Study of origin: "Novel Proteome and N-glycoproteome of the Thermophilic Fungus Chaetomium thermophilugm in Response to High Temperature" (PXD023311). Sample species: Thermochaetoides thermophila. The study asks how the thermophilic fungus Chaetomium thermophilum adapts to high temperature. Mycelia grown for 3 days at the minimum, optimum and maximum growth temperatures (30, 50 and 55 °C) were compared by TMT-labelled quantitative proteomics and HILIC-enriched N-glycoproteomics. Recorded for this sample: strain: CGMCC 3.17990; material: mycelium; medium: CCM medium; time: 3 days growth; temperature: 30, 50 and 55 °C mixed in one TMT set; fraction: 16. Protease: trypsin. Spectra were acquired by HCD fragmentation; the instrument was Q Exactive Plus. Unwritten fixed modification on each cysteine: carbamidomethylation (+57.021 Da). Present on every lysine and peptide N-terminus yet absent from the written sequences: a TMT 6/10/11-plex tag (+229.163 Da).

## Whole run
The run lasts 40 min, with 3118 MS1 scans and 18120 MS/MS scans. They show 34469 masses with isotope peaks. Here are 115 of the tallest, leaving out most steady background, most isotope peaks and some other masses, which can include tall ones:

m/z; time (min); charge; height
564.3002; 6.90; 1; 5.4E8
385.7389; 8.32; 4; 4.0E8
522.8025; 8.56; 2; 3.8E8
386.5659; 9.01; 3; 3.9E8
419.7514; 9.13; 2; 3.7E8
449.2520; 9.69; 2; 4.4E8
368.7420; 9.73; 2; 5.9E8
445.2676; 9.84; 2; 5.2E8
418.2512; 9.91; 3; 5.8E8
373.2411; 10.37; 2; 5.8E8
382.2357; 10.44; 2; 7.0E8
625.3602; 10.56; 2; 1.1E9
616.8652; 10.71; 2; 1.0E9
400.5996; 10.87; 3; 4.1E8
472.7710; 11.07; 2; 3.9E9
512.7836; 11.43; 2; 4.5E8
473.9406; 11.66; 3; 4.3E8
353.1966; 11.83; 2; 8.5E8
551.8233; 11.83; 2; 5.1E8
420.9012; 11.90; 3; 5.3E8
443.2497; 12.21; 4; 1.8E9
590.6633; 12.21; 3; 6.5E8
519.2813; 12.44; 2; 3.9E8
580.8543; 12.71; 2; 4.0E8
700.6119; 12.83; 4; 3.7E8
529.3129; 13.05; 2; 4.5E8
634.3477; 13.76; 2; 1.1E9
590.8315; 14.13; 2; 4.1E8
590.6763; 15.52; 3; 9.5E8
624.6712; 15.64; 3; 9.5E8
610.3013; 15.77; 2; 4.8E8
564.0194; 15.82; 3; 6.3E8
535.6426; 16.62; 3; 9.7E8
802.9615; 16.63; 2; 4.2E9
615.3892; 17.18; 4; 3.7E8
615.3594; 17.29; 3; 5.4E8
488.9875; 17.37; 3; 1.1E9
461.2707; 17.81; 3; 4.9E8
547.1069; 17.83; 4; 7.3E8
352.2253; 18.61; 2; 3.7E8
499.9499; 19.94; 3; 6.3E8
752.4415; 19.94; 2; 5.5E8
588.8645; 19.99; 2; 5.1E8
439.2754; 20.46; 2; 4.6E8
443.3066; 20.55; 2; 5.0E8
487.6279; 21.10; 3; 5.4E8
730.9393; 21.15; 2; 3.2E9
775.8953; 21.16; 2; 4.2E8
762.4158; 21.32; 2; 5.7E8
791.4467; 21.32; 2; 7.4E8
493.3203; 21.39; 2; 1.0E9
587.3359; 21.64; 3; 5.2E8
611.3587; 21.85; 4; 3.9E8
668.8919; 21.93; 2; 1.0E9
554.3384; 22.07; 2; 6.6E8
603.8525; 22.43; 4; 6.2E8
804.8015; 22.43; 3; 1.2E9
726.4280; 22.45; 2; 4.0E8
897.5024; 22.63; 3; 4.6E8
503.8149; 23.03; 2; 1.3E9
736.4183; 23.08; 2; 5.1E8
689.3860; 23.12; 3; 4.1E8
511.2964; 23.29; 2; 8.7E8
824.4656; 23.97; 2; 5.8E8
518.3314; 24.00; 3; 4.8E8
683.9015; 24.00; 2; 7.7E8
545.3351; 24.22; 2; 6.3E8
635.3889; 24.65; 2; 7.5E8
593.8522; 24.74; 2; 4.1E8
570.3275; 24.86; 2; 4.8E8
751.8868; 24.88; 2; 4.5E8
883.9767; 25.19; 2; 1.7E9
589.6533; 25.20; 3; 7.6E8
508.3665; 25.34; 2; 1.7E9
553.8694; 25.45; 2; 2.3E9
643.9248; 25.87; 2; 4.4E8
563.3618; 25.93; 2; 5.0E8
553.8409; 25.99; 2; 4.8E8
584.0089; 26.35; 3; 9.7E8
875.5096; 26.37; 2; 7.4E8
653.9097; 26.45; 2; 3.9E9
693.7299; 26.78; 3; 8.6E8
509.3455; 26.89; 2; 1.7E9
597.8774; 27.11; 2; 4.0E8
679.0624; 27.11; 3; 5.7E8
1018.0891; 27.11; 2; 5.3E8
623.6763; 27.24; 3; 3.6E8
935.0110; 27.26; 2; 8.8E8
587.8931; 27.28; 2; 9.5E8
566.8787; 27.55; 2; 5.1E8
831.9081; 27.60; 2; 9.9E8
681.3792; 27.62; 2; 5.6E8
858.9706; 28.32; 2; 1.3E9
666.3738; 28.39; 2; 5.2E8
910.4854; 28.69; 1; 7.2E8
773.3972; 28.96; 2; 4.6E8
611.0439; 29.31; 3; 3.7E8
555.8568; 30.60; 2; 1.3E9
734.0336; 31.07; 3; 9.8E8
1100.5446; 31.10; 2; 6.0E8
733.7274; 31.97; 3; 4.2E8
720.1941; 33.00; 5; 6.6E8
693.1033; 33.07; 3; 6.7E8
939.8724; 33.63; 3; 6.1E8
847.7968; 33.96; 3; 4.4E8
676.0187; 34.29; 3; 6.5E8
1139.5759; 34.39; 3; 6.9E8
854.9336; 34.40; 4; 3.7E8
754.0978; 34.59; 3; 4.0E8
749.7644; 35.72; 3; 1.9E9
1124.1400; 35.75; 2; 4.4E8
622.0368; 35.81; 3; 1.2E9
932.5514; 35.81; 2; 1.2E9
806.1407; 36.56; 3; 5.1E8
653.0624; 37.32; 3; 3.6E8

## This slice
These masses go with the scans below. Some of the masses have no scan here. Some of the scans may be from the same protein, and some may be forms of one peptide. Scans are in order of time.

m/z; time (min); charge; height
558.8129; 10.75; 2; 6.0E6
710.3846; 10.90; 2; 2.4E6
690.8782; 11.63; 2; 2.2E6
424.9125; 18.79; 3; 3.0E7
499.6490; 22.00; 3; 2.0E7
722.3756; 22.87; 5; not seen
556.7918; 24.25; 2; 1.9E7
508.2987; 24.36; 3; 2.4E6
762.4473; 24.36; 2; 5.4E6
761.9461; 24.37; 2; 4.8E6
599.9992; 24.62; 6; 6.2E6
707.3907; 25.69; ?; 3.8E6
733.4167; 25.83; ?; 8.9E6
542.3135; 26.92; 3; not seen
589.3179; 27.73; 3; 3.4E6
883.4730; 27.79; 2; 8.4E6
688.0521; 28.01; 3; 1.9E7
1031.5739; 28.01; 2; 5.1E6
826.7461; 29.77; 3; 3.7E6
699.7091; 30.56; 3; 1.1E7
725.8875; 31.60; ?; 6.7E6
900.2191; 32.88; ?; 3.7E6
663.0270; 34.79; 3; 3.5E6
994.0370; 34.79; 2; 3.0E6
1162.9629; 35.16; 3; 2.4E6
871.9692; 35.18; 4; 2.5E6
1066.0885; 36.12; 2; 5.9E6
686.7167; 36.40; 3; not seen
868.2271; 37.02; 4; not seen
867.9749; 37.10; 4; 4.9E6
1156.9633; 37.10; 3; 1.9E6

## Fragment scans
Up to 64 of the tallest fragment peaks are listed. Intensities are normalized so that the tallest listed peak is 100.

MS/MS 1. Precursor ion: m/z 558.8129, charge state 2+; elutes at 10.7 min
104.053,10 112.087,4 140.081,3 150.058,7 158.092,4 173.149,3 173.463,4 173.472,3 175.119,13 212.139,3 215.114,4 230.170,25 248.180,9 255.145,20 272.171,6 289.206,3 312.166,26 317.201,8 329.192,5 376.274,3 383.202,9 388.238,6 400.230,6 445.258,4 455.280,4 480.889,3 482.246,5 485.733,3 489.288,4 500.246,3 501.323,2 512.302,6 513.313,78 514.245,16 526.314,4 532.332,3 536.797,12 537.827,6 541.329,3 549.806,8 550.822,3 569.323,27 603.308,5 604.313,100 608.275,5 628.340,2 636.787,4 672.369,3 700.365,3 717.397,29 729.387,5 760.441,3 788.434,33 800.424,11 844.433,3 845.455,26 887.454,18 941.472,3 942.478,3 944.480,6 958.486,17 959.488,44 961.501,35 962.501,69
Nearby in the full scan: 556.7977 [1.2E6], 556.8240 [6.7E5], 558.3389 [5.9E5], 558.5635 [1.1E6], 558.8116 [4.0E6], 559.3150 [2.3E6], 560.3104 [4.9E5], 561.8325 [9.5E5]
Ions assigned: y1 = 175.119, y2 = 272.171, y3 = 329.192, y4 = 400.230, y5 = 513.313, y6 = 628.340, y7 = 729.387, y8 = 800.424, b1 = 317.201, b2 = 388.238, b3 = 489.288, b4 = 604.313, b5 = 717.397, b6 = 788.434, b7 = 845.455, y1-NH3 = 158.092, y2-NH3 = 255.145, y3-NH3 = 312.166, y4-NH3 = 383.202, a1 = 289.206, a6 = 760.441, precursor-H2O++ = 549.806, imm(R-NH3) = 112.087, whole tag = 230.170
Ranked matches:
1) SATDIAGPR (confidence 0.99)
Protein: Uncharacterized protein (CTHT_0025330, G0S5Y1, Chaetomium thermophilum)

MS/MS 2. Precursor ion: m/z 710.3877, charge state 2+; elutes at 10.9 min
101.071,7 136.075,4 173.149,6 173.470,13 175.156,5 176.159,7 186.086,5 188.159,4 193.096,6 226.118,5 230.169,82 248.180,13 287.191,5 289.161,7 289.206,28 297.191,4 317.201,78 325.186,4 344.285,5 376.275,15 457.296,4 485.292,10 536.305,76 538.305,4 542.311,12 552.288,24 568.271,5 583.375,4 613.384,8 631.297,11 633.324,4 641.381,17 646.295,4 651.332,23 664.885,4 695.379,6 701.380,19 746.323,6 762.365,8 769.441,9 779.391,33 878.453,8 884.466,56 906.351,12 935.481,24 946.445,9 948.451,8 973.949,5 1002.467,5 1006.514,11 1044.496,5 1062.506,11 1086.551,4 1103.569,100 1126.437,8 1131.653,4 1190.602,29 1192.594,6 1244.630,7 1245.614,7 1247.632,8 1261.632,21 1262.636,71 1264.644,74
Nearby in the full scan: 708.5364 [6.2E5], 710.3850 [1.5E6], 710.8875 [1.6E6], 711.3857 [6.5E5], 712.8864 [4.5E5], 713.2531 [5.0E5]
Ions assigned: y1 = 376.275, y2 = 536.305, y3 = 651.332, y4 = 779.391, y5 = 878.453, y6 = 935.481, y7 = 1006.514, y8 = 1103.569, y8++ = 552.288, b1 = 317.201, b3 = 485.292, b4 = 542.311, b5 = 641.381, b6 = 769.441, b7 = 884.466, b8 = 1044.496, y3-H2O = 633.324, y4-NH3 = 762.365, y8-NH3 = 1086.551, a1 = 289.206, a3 = 457.296, a5 = 613.384, precursor-H2O++ = 701.380, int. PAG = 226.118, int. PAGV = 325.186, int. PAGVQD = 568.271, imm(Q) = 101.071, whole tag = 230.169
Ranked matches:
1) SPAGVQDCK (confidence 0.99)
Protein: Putative complex I protein (CTHT_0011940, G0S110, Chaetomium thermophilum)

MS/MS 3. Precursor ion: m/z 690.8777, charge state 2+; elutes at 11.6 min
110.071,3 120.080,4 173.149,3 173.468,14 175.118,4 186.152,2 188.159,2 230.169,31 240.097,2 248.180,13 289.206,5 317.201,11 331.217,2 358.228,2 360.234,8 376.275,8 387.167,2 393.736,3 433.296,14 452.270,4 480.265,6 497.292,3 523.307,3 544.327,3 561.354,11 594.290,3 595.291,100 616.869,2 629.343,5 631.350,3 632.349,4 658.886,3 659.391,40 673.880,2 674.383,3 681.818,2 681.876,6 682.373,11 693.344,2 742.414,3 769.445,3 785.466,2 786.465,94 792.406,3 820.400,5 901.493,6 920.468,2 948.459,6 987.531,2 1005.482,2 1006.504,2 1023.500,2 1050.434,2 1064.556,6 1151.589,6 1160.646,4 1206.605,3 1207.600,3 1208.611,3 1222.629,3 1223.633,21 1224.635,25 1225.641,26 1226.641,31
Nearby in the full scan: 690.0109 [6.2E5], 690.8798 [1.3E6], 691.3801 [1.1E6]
Ions assigned: y1 = 376.275, y2 = 433.296, y3 = 561.354, y5 = 786.465, y5++ = 393.736, y6 = 901.493, y7 = 1064.556, b1 = 317.201, b2 = 480.265, b3 = 595.291, b5 = 820.400, b6 = 948.459, b7 = 1005.482, y3-NH3 = 544.327, y5-NH3 = 769.445, a1 = 289.206, a2 = 452.270, a5 = 792.406, a6 = 920.468, precursor-H2O++ = 681.876, whole tag = 230.169
Ranked matches:
1) SYDPQQGK (confidence 0.99)
Protein: Iron-sulfur clusters transporter ATM1, mitochondrial (CTHT_0050000, G0SBE6, Chaetomium thermophilum)

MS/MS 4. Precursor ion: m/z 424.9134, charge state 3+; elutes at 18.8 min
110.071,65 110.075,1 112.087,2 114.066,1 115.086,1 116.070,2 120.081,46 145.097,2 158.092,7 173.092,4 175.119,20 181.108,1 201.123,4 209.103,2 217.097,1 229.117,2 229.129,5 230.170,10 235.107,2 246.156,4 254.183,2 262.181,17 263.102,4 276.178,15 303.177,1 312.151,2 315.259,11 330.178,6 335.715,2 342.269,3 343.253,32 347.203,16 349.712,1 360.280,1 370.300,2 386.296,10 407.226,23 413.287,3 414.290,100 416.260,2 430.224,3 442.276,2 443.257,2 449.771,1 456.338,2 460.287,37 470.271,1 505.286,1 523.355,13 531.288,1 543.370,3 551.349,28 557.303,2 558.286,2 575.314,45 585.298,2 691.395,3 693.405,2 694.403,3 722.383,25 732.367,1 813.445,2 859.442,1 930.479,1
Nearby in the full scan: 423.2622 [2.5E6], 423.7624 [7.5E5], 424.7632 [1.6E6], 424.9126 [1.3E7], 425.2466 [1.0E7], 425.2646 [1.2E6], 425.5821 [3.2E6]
Ions assigned: y1 = 175.119, y2 = 246.156, y3 = 347.203, y4 = 460.287, y5 = 575.314, y6 = 722.383, y7 = 859.442, y7++ = 430.224, y8 = 930.479, b1 = 343.253, b2 = 414.290, b3 = 551.349, b3++ = 276.178, b4++ = 349.712, b5 = 813.445, b5++ = 407.226, y1-NH3 = 158.092, y2-NH3 = 229.129, y3-NH3 = 330.178, y4-H2O = 442.276, y4-NH3 = 443.257, y5-H2O = 557.303, y5-NH3 = 558.286, b7-H2O++ = 505.286, a1 = 315.259, a2 = 386.296, a3 = 523.355, int. TA-CO = 145.097, int. TA = 173.092, int. AH-CO = 181.108, int. DI-CO = 201.123, int. AH = 209.103, int. DI = 229.117, int. FD-CO = 235.107, int. FD = 263.102, imm(H) = 110.071, imm(R-NH3) = 112.087, imm(F) = 120.081, whole tag = 230.170
Ranked matches:
1) IAHFDITAR (confidence 0.99)
Protein: Uncharacterized protein (CTHT_0036840, G0S7M3, Chaetomium thermophilum)

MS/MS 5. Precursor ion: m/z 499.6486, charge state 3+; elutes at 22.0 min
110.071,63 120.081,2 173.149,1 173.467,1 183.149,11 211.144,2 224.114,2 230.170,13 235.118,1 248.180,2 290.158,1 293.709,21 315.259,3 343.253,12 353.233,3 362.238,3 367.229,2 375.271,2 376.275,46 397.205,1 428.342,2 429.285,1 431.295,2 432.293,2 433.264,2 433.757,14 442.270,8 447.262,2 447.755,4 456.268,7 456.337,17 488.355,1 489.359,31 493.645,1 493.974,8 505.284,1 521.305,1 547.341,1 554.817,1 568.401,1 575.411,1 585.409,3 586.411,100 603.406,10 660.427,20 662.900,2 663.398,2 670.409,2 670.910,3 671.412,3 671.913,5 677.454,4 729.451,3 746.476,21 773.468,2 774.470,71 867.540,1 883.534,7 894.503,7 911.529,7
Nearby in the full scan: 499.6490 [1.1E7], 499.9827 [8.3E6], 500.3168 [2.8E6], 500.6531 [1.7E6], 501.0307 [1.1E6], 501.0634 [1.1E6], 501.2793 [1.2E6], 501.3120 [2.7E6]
Ions assigned: y1 = 376.275, y2 = 489.359, y3 = 586.411, y3++ = 293.709, y4++ = 362.238, y7++ = 521.305, b1 = 343.253, b2 = 456.337, b3 = 603.406, b4 = 660.427, b5 = 774.470, b6 = 911.529, b6++ = 456.268, y3-H2O = 568.401, b6-NH3 = 894.503, b6-H2O++ = 447.262, b6-NH3++ = 447.755, a1 = 315.259, a2 = 428.342, a3 = 575.411, a5 = 746.476, a6 = 883.534, precursor-H2O+++ = 493.645, precursor-NH3+++ = 493.974, int. PI-CO = 183.149, int. PI = 211.144, int. HP = 235.118, imm(H) = 110.071, imm(F) = 120.081, whole tag = 230.170
Ranked matches:
1) LIFGNHPIK (confidence 0.99)
Protein: U4/U6 snRNA-associated-splicing factor PRP24 (CTHT_0047040, G0S9S9, Chaetomium thermophilum)

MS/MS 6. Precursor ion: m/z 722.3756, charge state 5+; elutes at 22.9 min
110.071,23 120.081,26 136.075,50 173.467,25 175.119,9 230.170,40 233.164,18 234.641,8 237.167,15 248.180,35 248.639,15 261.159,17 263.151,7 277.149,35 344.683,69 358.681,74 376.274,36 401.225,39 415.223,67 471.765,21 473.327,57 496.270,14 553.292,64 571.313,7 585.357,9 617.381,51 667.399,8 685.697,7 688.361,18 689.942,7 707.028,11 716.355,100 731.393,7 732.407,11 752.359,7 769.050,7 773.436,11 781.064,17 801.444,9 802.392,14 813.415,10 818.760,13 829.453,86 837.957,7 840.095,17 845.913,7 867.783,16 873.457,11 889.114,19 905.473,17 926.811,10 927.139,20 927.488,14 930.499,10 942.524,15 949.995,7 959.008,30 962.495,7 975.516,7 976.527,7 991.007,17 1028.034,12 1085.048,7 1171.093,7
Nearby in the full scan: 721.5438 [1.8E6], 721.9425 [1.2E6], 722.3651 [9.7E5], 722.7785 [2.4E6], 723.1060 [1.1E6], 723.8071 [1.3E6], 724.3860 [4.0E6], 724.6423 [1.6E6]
Ions assigned: y1 = 376.274, y2 = 473.327, y2++ = 237.167, y4 = 617.381, y5 = 732.407, y7 = 976.527, y8++ = 667.399, y12++ = 905.473, y13++ = 962.495, y14++ = 991.007, y18+++ = 802.392, y19+++ = 840.095, y20+++ = 889.114, b2 = 496.270, b2++ = 248.639, b3 = 553.292, b3++ = 277.149, b4 = 716.355, b4++ = 358.681, b5++ = 415.223, b6 = 942.524, b6++ = 471.765, y13-CH4SO++ = 930.499, y14-CH4SO++ = 959.008, a4 = 688.361, int. LF-CO = 233.164, int. LF = 261.159, imm(H) = 110.071, imm(F) = 120.081, imm(Y) = 136.075, whole tag = 230.170
Ranked matches:
1) EHGYILFITADHGNAEEM(ox)KFPDGSPK isolated at M+1 (confidence 0.99)
Protein: 2,3-bisphosphoglycerate-independent phosphoglycerate mutase (CTHT_0016420, G0S293, Chaetomium thermophilum)

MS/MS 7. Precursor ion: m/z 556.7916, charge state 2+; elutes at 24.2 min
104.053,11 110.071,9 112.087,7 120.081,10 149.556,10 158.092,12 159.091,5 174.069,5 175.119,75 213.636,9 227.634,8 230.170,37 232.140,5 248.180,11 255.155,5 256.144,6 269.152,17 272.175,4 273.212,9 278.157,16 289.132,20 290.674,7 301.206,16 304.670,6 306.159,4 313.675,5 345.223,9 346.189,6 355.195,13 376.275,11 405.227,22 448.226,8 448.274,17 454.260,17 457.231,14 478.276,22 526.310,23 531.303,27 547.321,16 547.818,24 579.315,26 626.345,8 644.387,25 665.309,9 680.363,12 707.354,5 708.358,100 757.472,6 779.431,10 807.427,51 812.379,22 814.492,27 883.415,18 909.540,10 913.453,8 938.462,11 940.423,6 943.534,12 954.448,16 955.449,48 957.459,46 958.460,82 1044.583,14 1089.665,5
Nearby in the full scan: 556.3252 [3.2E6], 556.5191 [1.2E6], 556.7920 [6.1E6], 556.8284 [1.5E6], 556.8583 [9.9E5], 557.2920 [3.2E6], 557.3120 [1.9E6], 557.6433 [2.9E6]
Ions assigned: y1 = 175.119, y2 = 306.159, y3 = 405.227, y5 = 665.309, y6 = 812.379, b1 = 301.206, b2 = 448.274, b3 = 579.315, b4 = 708.358, b5 = 807.427, b6 = 938.462, y1-NH3 = 158.092, y2-NH3 = 289.132, a1 = 273.212, a4 = 680.363, a5 = 779.431, imm(M) = 104.053, imm(R-NH3) = 112.087, imm(F) = 120.081, whole tag = 230.170
Ranked matches:
1) AFMEVMR (confidence 0.99)
Protein: Uncharacterized protein (CTHT_0001660, G0RZ45, Chaetomium thermophilum)
Likely co-fragmented peptide: SHTATEGLLWLGR/3 at m/z 557.31, with y2 = 232.140, y3 = 345.223, b2 = 454.260, y4 = 531.303, b4 = 626.345, y5 = 644.387, y6 = 757.472, y7 = 814.492, b7 = 913.453, y8 = 943.534, y9 = 1044.583

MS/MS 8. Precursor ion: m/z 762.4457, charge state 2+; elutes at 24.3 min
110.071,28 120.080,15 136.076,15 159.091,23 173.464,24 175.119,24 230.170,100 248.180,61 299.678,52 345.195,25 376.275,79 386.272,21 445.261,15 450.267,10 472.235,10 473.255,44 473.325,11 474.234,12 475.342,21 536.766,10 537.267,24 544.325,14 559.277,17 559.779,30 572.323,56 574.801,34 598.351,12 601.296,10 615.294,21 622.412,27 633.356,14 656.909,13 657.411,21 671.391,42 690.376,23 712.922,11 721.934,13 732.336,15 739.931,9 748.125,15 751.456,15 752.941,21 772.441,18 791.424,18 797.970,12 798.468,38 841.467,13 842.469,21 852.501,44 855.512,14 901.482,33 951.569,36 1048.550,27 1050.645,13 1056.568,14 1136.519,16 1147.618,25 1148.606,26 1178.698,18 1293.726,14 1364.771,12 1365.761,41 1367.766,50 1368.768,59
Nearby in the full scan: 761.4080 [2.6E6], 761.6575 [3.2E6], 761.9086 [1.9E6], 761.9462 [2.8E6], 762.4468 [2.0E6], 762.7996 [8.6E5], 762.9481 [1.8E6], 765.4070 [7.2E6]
Ions assigned: y1 = 376.275, y2 = 475.342, y3 = 622.412, y4 = 751.456, y5 = 852.501, y6 = 951.569, y7 = 1050.645, y9 = 1178.698, b1 = 345.195, b3 = 473.255, b4 = 572.323, b5 = 671.391, b6 = 772.441, b7 = 901.482, b8 = 1048.550, b9 = 1147.618, a3 = 445.261, a4 = 544.325, precursor-H2O++ = 752.941, imm(F) = 120.080, whole tag = 230.170
Ranked matches:
1) DGAVVTEFVK isolated at M+1 (confidence 0.99)
Protein: WD40 repeat-containing protein (CTHT_0069670, G0SHD8, Chaetomium thermophilum)

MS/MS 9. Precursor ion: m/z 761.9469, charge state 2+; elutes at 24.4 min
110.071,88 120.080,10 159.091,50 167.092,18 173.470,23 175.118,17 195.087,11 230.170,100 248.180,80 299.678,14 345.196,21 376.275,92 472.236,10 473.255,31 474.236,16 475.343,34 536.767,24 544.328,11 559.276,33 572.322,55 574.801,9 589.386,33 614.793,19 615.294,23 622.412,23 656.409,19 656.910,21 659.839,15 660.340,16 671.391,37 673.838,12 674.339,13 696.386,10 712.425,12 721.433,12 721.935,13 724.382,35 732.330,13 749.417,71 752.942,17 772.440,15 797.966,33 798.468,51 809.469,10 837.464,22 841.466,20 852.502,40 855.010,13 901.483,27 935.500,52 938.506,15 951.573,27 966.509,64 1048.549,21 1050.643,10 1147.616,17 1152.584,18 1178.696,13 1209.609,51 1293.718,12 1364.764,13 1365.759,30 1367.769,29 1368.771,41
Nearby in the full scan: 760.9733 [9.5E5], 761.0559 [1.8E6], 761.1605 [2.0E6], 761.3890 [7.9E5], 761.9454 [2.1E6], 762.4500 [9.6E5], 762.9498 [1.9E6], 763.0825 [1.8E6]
Ions assigned: y1 = 376.275, y2 = 475.343, y3 = 622.412, y5 = 852.502, y6 = 951.573, y7 = 1050.643, y9 = 1178.696, b1 = 345.196, b3 = 473.255, b4 = 572.322, b5 = 671.391, b6 = 772.440, b7 = 901.483, b8 = 1048.549, b9 = 1147.616, a4 = 544.328, precursor-H2O++ = 752.942, imm(F) = 120.080, whole tag = 230.170
Ranked matches:
1) DGAVVTEFVK (confidence 0.99)
Protein: WD40 repeat-containing protein (CTHT_0069670, G0SHD8, Chaetomium thermophilum)

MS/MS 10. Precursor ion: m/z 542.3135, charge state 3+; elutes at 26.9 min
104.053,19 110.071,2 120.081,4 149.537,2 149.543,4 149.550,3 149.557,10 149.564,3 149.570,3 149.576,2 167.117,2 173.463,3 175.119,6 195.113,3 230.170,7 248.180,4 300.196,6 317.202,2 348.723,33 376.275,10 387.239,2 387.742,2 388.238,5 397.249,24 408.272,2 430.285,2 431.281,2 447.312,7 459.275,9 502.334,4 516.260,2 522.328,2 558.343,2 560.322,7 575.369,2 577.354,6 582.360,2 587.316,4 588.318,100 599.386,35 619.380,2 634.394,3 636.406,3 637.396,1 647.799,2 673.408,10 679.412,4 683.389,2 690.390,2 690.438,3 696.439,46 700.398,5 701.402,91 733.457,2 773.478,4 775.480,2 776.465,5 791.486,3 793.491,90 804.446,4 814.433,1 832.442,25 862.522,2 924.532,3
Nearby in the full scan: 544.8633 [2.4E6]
Ions assigned: y1 = 175.119, y4 = 502.334, y5 = 599.386, y5++ = 300.196, y6 = 696.439, y6++ = 348.723, y7 = 793.491, y7++ = 397.249, y8 = 924.532, b1 = 317.202, b2 = 388.238, b3 = 459.275, b4 = 588.318, b5 = 701.402, b6 = 832.442, y5-NH3 = 582.360, y6-NH3 = 679.412, y7-H2O = 775.480, y7-NH3 = 776.465, b5-H2O = 683.389, b6-H2O = 814.433, a3 = 431.281, a4 = 560.322, a5 = 673.408, a6 = 804.446, int. PP-CO = 167.117, int. PP = 195.113, int. PPTLL = 522.328, int. PPPTLL = 619.380, imm(M) = 104.053, whole tag = 230.170
Ranked matches:
1) SAAELMPPPTLLR (confidence 0.99)
Protein: U4/U6 snRNA-associated-splicing factor PRP24 (CTHT_0047040, G0S9S9, Chaetomium thermophilum)
Likely co-fragmented peptide: LSFITAADQAK/3 at m/z 541.65, with y1 = 376.275, b2 = 430.285, y2 = 447.312, y3 = 575.369, b3 = 577.354, b4 = 690.438, b5 = 791.486, b6 = 862.522

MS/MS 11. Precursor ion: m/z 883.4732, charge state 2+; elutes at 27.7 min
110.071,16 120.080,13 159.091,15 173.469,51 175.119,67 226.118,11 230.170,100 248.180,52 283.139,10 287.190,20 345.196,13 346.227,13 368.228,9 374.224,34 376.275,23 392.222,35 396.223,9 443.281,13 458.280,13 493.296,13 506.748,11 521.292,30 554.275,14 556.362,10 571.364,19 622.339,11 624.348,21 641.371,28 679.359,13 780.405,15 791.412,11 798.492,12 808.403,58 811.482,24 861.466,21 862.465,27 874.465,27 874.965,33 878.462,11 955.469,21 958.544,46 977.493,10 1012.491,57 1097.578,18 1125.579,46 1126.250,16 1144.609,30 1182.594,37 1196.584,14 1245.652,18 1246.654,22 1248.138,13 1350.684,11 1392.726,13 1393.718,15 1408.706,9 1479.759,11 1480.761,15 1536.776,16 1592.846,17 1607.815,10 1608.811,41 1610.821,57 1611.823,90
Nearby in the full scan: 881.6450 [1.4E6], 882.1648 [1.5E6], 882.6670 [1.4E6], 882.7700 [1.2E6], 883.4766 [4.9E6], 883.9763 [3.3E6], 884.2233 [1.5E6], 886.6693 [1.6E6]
Ions assigned: y1 = 175.119, y7 = 641.371, y9 = 811.482, y10 = 958.544, y12 = 1144.609, y13 = 1245.652, y14 = 1392.726, y15 = 1479.759, b1 = 287.190, b2 = 374.224, b3 = 521.292, b4 = 622.339, b5 = 679.359, b6 = 808.403, b7 = 955.469, b8 = 1012.491, b9 = 1125.579, b10 = 1182.594, b12 = 1350.684, y7-NH3 = 624.348, a2 = 346.227, a3 = 493.296, a6 = 780.405, a9 = 1097.578, precursor-H2O++ = 874.465, precursor-NH3++ = 874.965, int. GPA = 226.118, int. GPAG = 283.139, imm(F) = 120.080, whole tag = 230.170, y13 isotope = 1246.654, y14 isotope = 1393.718, y15 isotope = 1480.761
Ranked matches:
1) GSFTGEFGIGPAGLAR (confidence 0.99)
Protein: Uncharacterized protein (CTHT_0036840, G0S7M3, Chaetomium thermophilum)

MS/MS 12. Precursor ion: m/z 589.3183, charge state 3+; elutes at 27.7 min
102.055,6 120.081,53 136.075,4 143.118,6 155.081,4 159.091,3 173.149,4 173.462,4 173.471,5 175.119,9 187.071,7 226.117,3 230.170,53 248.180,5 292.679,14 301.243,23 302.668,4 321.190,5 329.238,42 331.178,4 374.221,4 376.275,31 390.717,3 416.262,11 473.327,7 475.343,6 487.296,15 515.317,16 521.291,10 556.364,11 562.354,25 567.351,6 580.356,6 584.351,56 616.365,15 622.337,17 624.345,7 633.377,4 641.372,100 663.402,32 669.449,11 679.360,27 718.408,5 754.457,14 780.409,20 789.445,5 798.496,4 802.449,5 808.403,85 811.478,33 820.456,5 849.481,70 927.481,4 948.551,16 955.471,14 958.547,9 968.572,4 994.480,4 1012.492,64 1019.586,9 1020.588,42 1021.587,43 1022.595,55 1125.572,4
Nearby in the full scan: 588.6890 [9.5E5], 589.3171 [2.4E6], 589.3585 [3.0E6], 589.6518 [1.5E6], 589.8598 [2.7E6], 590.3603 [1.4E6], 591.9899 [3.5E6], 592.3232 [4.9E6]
Same neutral mass as scan 11, at another charge and at about the same time. Shared peaks include scan 11's b6, b7, b8, b9, y1, y7, y9 and y10.
Ions assigned: y1 = 175.119, y4 = 416.262, y5 = 487.296, y6 = 584.351, y6++ = 292.679, y7 = 641.372, y7++ = 321.190, y8 = 754.457, y9 = 811.478, y10 = 958.547, b2 = 374.221, b3 = 521.291, b4 = 622.337, b5 = 679.360, b6 = 808.403, b7 = 955.471, b8 = 1012.492, b9 = 1125.572, y7-NH3 = 624.345, b8-H2O = 994.480, a6 = 780.409, a7 = 927.481, int. GP = 155.081, int. GE = 187.071, int. GPA = 226.117, imm(E) = 102.055, imm(F) = 120.081, whole tag = 230.170
Ranked matches:
1) GSFTGEFGIGPAGLAR (confidence 0.99)
Protein: Uncharacterized protein (CTHT_0036840, G0S7M3, Chaetomium thermophilum)

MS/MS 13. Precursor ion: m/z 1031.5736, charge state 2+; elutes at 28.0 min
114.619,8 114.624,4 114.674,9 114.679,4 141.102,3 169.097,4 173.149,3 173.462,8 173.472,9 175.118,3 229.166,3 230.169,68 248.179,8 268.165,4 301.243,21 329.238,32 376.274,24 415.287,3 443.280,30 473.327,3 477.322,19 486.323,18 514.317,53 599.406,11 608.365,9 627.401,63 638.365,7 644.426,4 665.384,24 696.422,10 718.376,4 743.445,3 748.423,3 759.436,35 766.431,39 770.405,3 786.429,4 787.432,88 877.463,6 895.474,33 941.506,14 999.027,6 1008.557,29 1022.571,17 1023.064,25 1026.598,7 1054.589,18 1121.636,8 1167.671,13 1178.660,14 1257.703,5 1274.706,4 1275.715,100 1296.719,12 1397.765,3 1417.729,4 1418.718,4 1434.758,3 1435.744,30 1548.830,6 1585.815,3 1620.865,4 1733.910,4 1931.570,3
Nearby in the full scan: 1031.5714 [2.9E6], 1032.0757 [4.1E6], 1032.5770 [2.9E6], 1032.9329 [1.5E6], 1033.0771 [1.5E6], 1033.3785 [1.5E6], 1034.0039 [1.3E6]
Ions assigned: y1 = 376.274, y2 = 477.322, y3 = 608.365, y4 = 665.384, y5 = 766.431, y6 = 895.474, y7 = 1008.557, y8 = 1121.636, y9 = 1178.660, y10 = 1275.715, y10++ = 638.365, y11 = 1435.744, y11++ = 718.376, y12 = 1548.830, y14 = 1733.910, b1 = 329.238, b2 = 443.280, b3 = 514.317, b4 = 627.401, b5 = 787.432, b7 = 941.506, b8 = 1054.589, b9 = 1167.671, b10 = 1296.719, b11 = 1397.765, b13 = 1585.815, y5-H2O = 748.423, y6-H2O = 877.463, y10-H2O = 1257.703, y11-H2O = 1417.729, y11-NH3 = 1418.718, b5-NH3 = 770.405, a1 = 301.243, a2 = 415.287, a3 = 486.323, a4 = 599.406, a5 = 759.436, a8 = 1026.598, precursor-H2O++ = 1022.571, precursor-NH3++ = 1023.064, int. PGL = 268.165, whole tag = 230.169
Ranked matches:
1) VNALCPGLIETGMTK (confidence 0.99)
Protein: Uncharacterized protein (CTHT_0001660, G0RZ45, Chaetomium thermophilum)

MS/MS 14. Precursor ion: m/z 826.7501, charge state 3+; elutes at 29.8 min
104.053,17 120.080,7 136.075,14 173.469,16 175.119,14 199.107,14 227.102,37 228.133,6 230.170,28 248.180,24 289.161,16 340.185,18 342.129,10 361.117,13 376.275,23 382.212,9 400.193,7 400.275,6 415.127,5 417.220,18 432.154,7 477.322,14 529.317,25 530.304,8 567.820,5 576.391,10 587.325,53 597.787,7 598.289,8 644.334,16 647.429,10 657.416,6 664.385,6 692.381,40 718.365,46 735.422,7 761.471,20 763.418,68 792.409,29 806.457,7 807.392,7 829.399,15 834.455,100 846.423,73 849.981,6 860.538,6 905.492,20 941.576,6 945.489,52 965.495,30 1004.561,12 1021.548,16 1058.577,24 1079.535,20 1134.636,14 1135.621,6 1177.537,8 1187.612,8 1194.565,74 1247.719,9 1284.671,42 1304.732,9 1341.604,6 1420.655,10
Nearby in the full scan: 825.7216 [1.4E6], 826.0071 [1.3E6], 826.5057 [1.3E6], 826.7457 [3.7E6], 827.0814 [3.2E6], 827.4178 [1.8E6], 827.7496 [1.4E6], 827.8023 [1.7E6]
Ions assigned: y1 = 175.119, y3 = 289.161, y4 = 417.220, y5 = 530.304, y6 = 587.325, y7 = 718.365, y8 = 846.423, y9 = 945.489, y10 = 1058.577, y11 = 1187.612, y12 = 1284.671, b2 = 400.275, b3 = 529.317, b4 = 692.381, b5 = 763.418, b6 = 834.455, b7 = 965.495, b8 = 1079.535, b9 = 1194.565, b11 = 1420.655, y4-NH3 = 400.193, y8-NH3 = 829.399, b9-NH3 = 1177.537, a4 = 664.385, a5 = 735.422, a6 = 806.457, int. PE-CO = 199.107, int. PE = 227.102, int. VQ = 228.133, int. PEL = 340.185, int. DPE = 342.129, int. MND = 361.117, int. AMND = 432.154, imm(M) = 104.053, imm(Y) = 136.075, whole tag = 230.170
Ranked matches:
1) GLEYAAMNDPELVQMGIQGGR (confidence 0.99)
Protein: Uncharacterized protein (CTHT_0001020, G0RYY5, Chaetomium thermophilum)

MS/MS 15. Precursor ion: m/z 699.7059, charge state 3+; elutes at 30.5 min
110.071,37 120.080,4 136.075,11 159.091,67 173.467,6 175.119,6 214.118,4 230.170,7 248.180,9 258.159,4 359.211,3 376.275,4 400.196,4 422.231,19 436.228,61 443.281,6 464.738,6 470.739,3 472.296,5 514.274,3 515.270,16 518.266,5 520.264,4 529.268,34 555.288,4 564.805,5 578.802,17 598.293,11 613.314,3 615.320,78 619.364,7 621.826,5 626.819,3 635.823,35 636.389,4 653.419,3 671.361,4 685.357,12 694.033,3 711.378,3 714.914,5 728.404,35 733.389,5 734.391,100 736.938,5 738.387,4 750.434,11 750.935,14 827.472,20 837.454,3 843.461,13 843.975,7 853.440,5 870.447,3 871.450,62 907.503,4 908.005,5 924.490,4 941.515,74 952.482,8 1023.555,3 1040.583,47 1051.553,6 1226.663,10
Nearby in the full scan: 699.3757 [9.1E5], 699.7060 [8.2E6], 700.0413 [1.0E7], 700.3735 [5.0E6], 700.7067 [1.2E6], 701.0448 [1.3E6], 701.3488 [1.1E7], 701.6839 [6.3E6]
Ions assigned: y1 = 175.119, y5 = 518.266, y6 = 615.320, y7 = 728.404, y8 = 827.472, y9 = 941.515, y10 = 1040.583, y11 = 1226.663, b1 = 359.211, b2 = 472.296, b3 = 619.364, b4 = 734.391, b5 = 871.450, b5++ = 436.228, b6++ = 529.268, b7++ = 578.802, b8++ = 635.823, b9++ = 685.357, y2-H2O = 258.159, y6-NH3 = 598.293, y7-NH3 = 711.378, y9-NH3 = 924.490, y10-NH3 = 1023.555, b5-H2O = 853.440, b6-H2O++ = 520.264, b8-H2O++ = 626.819, b10-NH3++ = 733.389, precursor-NH3+++ = 694.033, int. VN = 214.118, int. WVN = 400.196, imm(H) = 110.071, imm(F) = 120.080, imm(W) = 159.091, whole tag = 230.170
Ranked matches:
1) ELFDHWVNVLPGQGTR (confidence 0.99)
Protein: Uncharacterized protein (CTHT_0001020, G0RYY5, Chaetomium thermophilum)

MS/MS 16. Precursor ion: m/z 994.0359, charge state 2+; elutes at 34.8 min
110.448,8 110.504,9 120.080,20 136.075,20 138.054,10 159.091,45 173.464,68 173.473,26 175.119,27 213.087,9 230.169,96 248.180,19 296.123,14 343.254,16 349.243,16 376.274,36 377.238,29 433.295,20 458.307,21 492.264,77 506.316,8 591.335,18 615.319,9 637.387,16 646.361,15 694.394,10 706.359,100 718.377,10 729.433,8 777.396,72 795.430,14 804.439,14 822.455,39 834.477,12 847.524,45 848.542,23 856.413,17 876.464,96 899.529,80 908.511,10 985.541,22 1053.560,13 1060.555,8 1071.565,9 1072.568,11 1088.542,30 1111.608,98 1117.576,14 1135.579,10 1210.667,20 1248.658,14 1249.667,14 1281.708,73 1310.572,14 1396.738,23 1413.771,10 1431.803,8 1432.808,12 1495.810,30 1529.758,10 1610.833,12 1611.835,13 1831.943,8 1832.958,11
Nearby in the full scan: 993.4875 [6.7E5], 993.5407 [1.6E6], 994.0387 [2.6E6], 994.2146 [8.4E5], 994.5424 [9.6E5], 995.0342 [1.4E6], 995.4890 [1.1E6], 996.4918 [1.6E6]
Ions assigned: y1 = 175.119, y4 = 458.307, y8 = 899.529, y10 = 1111.608, y11 = 1210.667, y12 = 1281.708, y13 = 1396.738, y14 = 1495.810, y15 = 1610.833, b1 = 377.238, b2 = 492.264, b3 = 591.335, b4 = 706.359, b5 = 777.396, b6 = 876.464, b8 = 1088.542, b12 = 1529.758, a1 = 349.243, a8 = 1060.555, int. PD = 213.087, imm(F) = 120.080, whole tag = 230.169, y15 isotope = 1611.835
Ranked matches:
1) FDVDAVPDLAQELGIR (confidence 0.99)
Protein: Thioredoxin (CTHT_0037020, G0S7P1, Chaetomium thermophilum)

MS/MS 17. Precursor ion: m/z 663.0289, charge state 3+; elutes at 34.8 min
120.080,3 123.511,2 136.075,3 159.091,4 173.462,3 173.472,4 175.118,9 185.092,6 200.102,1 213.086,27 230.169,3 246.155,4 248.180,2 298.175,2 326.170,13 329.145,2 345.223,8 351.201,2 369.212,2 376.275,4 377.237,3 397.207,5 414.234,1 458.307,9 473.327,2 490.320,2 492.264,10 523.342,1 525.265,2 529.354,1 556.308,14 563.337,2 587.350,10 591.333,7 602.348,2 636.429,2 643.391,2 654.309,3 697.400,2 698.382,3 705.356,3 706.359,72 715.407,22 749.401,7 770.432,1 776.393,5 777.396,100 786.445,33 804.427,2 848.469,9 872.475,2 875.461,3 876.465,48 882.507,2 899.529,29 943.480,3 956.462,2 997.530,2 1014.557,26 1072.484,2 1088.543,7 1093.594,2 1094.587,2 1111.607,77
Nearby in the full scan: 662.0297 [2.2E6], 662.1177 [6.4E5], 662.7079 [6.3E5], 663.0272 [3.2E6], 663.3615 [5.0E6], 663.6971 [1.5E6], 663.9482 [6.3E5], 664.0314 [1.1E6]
The same neutral mass as scan 16, at another charge and at about the same time. Recurring here: that scan's b4, b5, b6, b8, y1, y4, y8 and y10.
Ions assigned: y1 = 175.118, y3 = 345.223, y4 = 458.307, y5 = 587.350, y6 = 715.407, y7 = 786.445, y8 = 899.529, y9 = 1014.557, y10 = 1111.607, y10++ = 556.308, b1 = 377.237, b2 = 492.264, b3 = 591.333, b4 = 706.359, b5 = 777.396, b6 = 876.465, b8 = 1088.543, y6-H2O = 697.400, y6-NH3 = 698.382, y8-NH3 = 882.507, y9-NH3 = 997.530, y10-H2O = 1093.594, y10-NH3 = 1094.587, a3 = 563.337, a5 = 749.401, a6 = 848.469, int. PD-CO = 185.092, int. AQ = 200.102, int. PD = 213.086, int. PDL = 326.170, int. AQE = 329.145, int. PDLA = 397.207, int. PDLAQ = 525.265, int. PDLAQE = 654.309, imm(F) = 120.080, whole tag = 230.169
Ranked matches:
1) FDVDAVPDLAQELGIR (confidence 0.99)
Protein: Thioredoxin (CTHT_0037020, G0S7P1, Chaetomium thermophilum)

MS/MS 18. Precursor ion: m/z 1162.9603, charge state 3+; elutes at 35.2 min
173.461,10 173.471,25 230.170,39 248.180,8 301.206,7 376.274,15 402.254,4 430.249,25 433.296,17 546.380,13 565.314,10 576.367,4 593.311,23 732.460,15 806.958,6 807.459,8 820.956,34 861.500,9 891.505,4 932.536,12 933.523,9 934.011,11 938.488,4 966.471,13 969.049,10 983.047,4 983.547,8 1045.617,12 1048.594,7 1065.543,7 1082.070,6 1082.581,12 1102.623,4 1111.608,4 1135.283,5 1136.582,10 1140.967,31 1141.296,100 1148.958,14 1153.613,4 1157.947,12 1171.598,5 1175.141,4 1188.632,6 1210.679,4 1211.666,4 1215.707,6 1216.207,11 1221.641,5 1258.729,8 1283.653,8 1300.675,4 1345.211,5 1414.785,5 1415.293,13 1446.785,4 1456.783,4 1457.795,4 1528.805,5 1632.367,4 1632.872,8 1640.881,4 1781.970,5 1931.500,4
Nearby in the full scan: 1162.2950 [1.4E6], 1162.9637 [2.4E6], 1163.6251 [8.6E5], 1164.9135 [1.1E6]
Ions assigned: y1 = 376.274, y2 = 433.296, y3 = 546.380, y4 = 732.460, y5 = 861.500, y6 = 932.536, y7 = 1045.617, y9 = 1258.729, y16++ = 1175.141, y17++ = 1210.679, y21++ = 1446.785, b1 = 301.206, b2 = 430.249, b3 = 593.311, b6 = 966.471, b7 = 1065.543, b8 = 1136.582, b9 = 1283.653, b10++ = 820.956, b13++ = 983.047, y21-CH4SO++ = 1414.785, a2 = 402.254, a3 = 565.314, precursor-CH4SO+++ = 1140.967, int. AFK = 576.367, whole tag = 230.170, b13++ isotope = 983.547, precursor-CH4SO+++ isotope = 1141.296, y21-CH4SO++ isotope = 1415.293
Ranked matches:
1) AEYPFEVAFKPQVM(ox)DNVLAEWLGK isolated at M+2 (confidence 0.90)
Protein: 2,3-bisphosphoglycerate-independent phosphoglycerate mutase (CTHT_0016420, G0S293, Chaetomium thermophilum)

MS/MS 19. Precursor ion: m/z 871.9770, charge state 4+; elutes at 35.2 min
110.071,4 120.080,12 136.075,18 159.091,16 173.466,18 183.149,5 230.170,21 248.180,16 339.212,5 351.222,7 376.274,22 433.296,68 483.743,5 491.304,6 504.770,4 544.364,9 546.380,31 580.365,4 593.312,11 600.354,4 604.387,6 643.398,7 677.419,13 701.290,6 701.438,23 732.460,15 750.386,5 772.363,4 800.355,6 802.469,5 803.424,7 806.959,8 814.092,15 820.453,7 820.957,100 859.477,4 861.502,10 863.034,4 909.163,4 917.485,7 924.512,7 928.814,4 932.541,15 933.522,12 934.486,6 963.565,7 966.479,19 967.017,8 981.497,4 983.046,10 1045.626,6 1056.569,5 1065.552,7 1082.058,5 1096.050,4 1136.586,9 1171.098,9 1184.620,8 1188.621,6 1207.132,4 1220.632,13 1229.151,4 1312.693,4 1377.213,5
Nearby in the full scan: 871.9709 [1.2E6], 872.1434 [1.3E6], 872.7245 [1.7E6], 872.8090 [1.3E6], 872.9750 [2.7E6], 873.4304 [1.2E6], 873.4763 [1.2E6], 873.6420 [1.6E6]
Ions assigned: y1 = 376.274, y2 = 433.296, y3 = 546.380, y4 = 732.460, y5 = 861.502, y6 = 932.541, y7 = 1045.626, b3 = 593.312, b6 = 966.479, b7 = 1065.552, b8 = 1136.586, b10++ = 820.957, b13++ = 983.046, b14++ = 1056.569, b16++ = 1171.098, b17++ = 1220.632, b19++ = 1312.693, b20++ = 1377.213, b12-H2O++ = 924.512, int. PQVM(ox)DN = 701.290, imm(F) = 120.080, imm(Y) = 136.075, imm(W) = 159.091, whole tag = 230.170
Ranked matches:
1) AEYPFEVAFKPQVM(ox)DNVLAEWLGK (confidence 0.99)
Protein: 2,3-bisphosphoglycerate-independent phosphoglycerate mutase (CTHT_0016420, G0S293, Chaetomium thermophilum)

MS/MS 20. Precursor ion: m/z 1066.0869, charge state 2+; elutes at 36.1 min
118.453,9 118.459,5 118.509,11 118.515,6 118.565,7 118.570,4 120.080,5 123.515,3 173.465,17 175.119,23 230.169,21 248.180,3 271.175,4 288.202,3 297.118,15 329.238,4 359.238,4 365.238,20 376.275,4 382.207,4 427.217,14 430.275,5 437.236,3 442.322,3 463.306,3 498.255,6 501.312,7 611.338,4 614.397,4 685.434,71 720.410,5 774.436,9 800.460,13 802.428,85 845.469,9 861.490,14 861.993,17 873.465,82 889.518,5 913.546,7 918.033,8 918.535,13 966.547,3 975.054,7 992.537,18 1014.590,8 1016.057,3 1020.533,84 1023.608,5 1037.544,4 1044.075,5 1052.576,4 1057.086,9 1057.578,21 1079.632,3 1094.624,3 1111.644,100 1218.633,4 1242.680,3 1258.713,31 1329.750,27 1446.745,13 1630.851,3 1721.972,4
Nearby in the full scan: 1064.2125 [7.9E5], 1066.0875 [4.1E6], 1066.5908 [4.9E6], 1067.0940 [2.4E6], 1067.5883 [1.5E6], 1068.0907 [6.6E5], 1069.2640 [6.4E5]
Ions assigned: y1 = 175.119, y2 = 288.202, y3 = 359.238, y4 = 430.275, y5 = 501.312, y6 = 614.397, y7 = 685.434, y8 = 800.460, y9 = 913.546, y10 = 1014.590, y11 = 1111.644, y12 = 1258.713, y13 = 1329.750, b5 = 802.428, b6 = 873.465, b7 = 1020.533, b9 = 1218.633, b11 = 1446.745, b13 = 1630.851, y2-NH3 = 271.175, y11-NH3 = 1094.624, a5 = 774.436, a6 = 845.469, a7 = 992.537, precursor-H2O++ = 1057.086, precursor-NH3++ = 1057.578, int. PTID = 427.217, int. PTIDA = 498.255, int. PTIDAL = 611.338, imm(F) = 120.080, whole tag = 230.169
Ranked matches:
1) QAN(-nh3)LYAFPTIDALAAALR (confidence 0.40)
2) Q(-nh3)ANLYAFPTIDALAAALR (confidence 0.35)
Protein: 6-phosphogluconolactonase (CTHT_0025400, G0S5Y8, Chaetomium thermophilum), if the peptide is right

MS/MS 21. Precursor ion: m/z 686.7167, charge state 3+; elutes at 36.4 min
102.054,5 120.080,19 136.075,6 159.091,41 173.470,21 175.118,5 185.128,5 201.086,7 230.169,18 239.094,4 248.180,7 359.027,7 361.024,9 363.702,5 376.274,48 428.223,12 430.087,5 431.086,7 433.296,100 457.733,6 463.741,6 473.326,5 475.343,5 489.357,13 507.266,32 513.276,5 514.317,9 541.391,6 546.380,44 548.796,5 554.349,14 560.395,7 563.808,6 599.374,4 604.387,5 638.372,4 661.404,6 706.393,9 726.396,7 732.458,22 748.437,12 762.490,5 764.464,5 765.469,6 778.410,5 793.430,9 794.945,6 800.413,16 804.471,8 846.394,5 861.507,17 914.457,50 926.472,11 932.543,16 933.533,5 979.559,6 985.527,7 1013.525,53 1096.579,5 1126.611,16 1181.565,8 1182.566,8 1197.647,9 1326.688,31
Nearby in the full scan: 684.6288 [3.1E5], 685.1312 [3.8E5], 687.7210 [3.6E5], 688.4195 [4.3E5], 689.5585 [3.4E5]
Against scan 19, this peptide measures about 1426.75 Da lighter. The peaks in common include that scan's y1, y2, y3, y4, y5 and y6.
Ions assigned: y1 = 376.274, y2 = 433.296, y3 = 546.380, y4 = 732.458, y5 = 861.507, y6 = 932.543, b3 = 554.349, b5 = 800.413, b6 = 914.457, b7 = 1013.525, b8 = 1126.611, b9 = 1197.647, b10 = 1326.688, y12-H2O++ = 793.430, a7 = 985.527, int. LA = 185.128, int. AE = 201.086, imm(E) = 102.054, imm(W) = 159.091, whole tag = 230.169
Ranked matches:
1) PQVMDNVLAEWLGK (confidence 0.99)
Protein: 2,3-bisphosphoglycerate-independent phosphoglycerate mutase (CTHT_0016420, G0S293, Chaetomium thermophilum)

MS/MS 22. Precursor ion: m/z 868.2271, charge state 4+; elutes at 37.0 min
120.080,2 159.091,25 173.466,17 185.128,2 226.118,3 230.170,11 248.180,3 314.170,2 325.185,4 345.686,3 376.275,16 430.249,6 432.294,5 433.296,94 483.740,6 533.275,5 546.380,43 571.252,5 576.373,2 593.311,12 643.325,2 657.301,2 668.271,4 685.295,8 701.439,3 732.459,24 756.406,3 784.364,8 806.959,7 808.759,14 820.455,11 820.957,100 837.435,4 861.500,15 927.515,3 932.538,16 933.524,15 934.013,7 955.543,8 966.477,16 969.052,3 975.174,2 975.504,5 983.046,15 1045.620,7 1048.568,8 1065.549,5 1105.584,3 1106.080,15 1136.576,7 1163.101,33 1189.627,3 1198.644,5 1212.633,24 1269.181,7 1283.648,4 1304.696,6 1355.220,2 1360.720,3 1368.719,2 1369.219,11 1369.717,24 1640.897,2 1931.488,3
Ions assigned: y1 = 376.275, y2 = 433.296, y3 = 546.380, y4 = 732.459, y5 = 861.500, y6 = 932.538, y7 = 1045.620, b2 = 430.249, b3 = 593.311, b5 = 837.435, b6 = 966.477, b7 = 1065.549, b8 = 1136.576, b9 = 1283.648, b10 = 1640.897, b10++ = 820.957, b13++ = 983.046, b14++ = 1048.568, b15++ = 1106.080, b16++ = 1163.101, b17++ = 1212.633, b18++ = 1269.181, b19++ = 1304.696, b20++ = 1369.219, int. LA = 185.128, int. PQ = 226.118, int. LAE = 314.170, int. PQV = 325.185, int. PQVMD = 571.252, int. AFK = 576.373, int. PQVMDN = 685.295, imm(F) = 120.080, imm(W) = 159.091, whole tag = 230.170, b20++ isotope = 1369.717
Ranked matches:
1) AEYPFEVAFKPQVMDNVLAEWLGK isolated at M+1 (confidence 0.99)
Protein: 2,3-bisphosphoglycerate-independent phosphoglycerate mutase (CTHT_0016420, G0S293, Chaetomium thermophilum)

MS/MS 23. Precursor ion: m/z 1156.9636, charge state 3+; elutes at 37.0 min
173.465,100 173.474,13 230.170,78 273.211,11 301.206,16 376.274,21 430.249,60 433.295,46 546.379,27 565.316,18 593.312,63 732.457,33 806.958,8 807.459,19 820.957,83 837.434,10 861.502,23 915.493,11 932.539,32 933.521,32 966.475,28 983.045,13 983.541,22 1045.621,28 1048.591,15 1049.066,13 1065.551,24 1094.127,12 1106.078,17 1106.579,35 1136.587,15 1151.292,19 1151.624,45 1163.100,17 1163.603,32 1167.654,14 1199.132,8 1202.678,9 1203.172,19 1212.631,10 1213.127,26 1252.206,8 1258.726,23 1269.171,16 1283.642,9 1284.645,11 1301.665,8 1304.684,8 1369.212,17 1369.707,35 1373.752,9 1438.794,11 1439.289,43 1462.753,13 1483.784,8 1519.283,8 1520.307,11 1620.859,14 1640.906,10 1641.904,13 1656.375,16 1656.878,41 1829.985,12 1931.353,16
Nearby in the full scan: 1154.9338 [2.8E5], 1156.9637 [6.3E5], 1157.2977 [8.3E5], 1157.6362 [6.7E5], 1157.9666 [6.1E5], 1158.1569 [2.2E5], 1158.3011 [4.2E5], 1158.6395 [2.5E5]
Against scan 19, this peptide measures about 16.01 Da lighter. The peaks in common include that scan's b13++, y1, y2, y3, y4, y5, y6 and y7. Moved by the same mass, divided by the ion's charge: that scan's b16++ to 1163.100, b17++ to 1212.631, b19++ to 1304.684, b20++ to 1369.212.
Ions assigned: y1 = 376.274, y2 = 433.295, y3 = 546.379, y4 = 732.457, y5 = 861.502, y6 = 932.539, y7 = 1045.621, y9 = 1258.726, y10 = 1373.752, y17++ = 1202.678, y18++ = 1252.206, y21++ = 1438.794, y22++ = 1520.307, b1 = 301.206, b2 = 430.249, b3 = 593.312, b5 = 837.434, b6 = 966.475, b7 = 1065.551, b8 = 1136.587, b9 = 1283.642, b10 = 1640.906, b10++ = 820.957, b12++ = 933.521, b13++ = 983.045, b15++ = 1106.078, b16++ = 1163.100, b17++ = 1212.631, b18++ = 1269.171, b19++ = 1304.684, b20++ = 1369.212, a1 = 273.211, a3 = 565.316, precursor-NH3+++ = 1151.292, whole tag = 230.170, b13++ isotope = 983.541, b15++ isotope = 1106.579, precursor-NH3+++ isotope = 1151.624, b16++ isotope = 1163.603, y17++ isotope = 1203.172, b17++ isotope = 1213.127, b9 isotope = 1284.645, b20++ isotope = 1369.707, b10 isotope = 1641.904
Ranked matches:
1) AEYPFEVAFKPQVMDNVLAEWLGK (confidence 0.99)
Protein: 2,3-bisphosphoglycerate-independent phosphoglycerate mutase (CTHT_0016420, G0S293, Chaetomium thermophilum)

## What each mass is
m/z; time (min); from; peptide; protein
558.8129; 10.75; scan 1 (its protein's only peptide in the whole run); SATDIAGPR; Uncharacterized protein (G0S5Y1) (rests on one peptide)
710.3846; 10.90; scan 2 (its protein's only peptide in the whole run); SPAGVQDCK; Putative complex I protein (G0S110) (rests on one peptide)
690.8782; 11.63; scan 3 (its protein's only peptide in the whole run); SYDPQQGK; Iron-sulfur clusters transporter ATM1, mitochondrial (G0SBE6) (rests on one peptide)
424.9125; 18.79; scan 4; IAHFDITAR; Uncharacterized protein (G0S7M3)
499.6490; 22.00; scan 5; LIFGNHPIK; U4/U6 snRNA-associated-splicing factor PRP24 (G0S9S9)
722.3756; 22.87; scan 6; EHGYILFITADHGNAEEM(ox)KFPDGSPK isolated at M+1; 2,3-bisphosphoglycerate-independent phosphoglycerate mutase (G0S293)
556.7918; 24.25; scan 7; AFMEVMR; Uncharacterized protein (G0RZ45)
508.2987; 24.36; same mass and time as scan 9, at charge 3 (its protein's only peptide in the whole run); DGAVVTEFVK; WD40 repeat-containing protein (G0SHD8) (rests on one peptide)
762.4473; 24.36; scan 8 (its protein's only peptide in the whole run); DGAVVTEFVK isolated at M+1; WD40 repeat-containing protein (G0SHD8) (rests on one peptide)
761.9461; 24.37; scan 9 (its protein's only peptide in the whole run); DGAVVTEFVK; WD40 repeat-containing protein (G0SHD8) (rests on one peptide)
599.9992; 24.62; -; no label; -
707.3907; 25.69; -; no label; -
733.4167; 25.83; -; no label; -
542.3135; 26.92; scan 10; SAAELMPPPTLLR; U4/U6 snRNA-associated-splicing factor PRP24 (G0S9S9)
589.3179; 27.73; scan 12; GSFTGEFGIGPAGLAR; Uncharacterized protein (G0S7M3)
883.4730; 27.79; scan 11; GSFTGEFGIGPAGLAR; Uncharacterized protein (G0S7M3)
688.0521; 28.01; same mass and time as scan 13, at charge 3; VNALCPGLIETGMTK; Uncharacterized protein (G0RZ45)
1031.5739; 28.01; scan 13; VNALCPGLIETGMTK; Uncharacterized protein (G0RZ45)
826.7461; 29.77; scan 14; GLEYAAMNDPELVQMGIQGGR; Uncharacterized protein (G0RYY5)
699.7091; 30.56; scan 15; ELFDHWVNVLPGQGTR; Uncharacterized protein (G0RYY5)
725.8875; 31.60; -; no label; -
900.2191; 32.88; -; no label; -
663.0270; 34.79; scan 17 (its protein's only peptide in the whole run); FDVDAVPDLAQELGIR; Thioredoxin (G0S7P1) (rests on one peptide)
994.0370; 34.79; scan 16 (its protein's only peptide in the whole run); FDVDAVPDLAQELGIR; Thioredoxin (G0S7P1) (rests on one peptide)
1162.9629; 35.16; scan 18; AEYPFEVAFKPQVM(ox)DNVLAEWLGK isolated at M+2; 2,3-bisphosphoglycerate-independent phosphoglycerate mutase (G0S293)
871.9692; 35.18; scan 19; AEYPFEVAFKPQVM(ox)DNVLAEWLGK; 2,3-bisphosphoglycerate-independent phosphoglycerate mutase (G0S293)
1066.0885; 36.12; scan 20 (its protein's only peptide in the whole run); QAN(-nh3)LYAFPTIDALAAALR (only a guess); 6-phosphogluconolactonase (G0S5Y8), if the peptide is right (rests on one peptide)
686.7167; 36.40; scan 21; PQVMDNVLAEWLGK; 2,3-bisphosphoglycerate-independent phosphoglycerate mutase (G0S293)
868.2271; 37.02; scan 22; AEYPFEVAFKPQVMDNVLAEWLGK isolated at M+1; 2,3-bisphosphoglycerate-independent phosphoglycerate mutase (G0S293)
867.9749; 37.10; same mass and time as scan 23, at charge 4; AEYPFEVAFKPQVMDNVLAEWLGK; 2,3-bisphosphoglycerate-independent phosphoglycerate mutase (G0S293)
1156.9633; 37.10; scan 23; AEYPFEVAFKPQVMDNVLAEWLGK; 2,3-bisphosphoglycerate-independent phosphoglycerate mutase (G0S293)

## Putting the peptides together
- Scans 4, 11 and 12: 2 peptides of Uncharacterized protein (CTHT_0036840, G0S7M3, Chaetomium thermophilum). These scans cover residues 118-126 and 298-313 of its 398 residues.
- Scans 5 and 10: 2 peptides of U4/U6 snRNA-associated-splicing factor PRP24 (CTHT_0047040, G0S9S9, Chaetomium thermophilum). These scans cover residues 830-838 and 989-1001 of its 1069 residues.
- Scans 6, 18, 19, 21, 22 and 23: 3 peptides of 2,3-bisphosphoglycerate-independent phosphoglycerate mutase (CTHT_0016420, G0S293, Chaetomium thermophilum). These scans cover residues 299-322 and 438-463 of its 519 residues.
- Scans 7 and 13: 2 peptides of Uncharacterized protein (CTHT_0001660, G0RZ45, Chaetomium thermophilum). These scans cover residues 142-148 and 222-236 of its 304 residues.
- Scans 14 and 15: 2 peptides of Uncharacterized protein (CTHT_0001020, G0RYY5, Chaetomium thermophilum). These scans cover residues 273-293 and 296-311 of its 333 residues.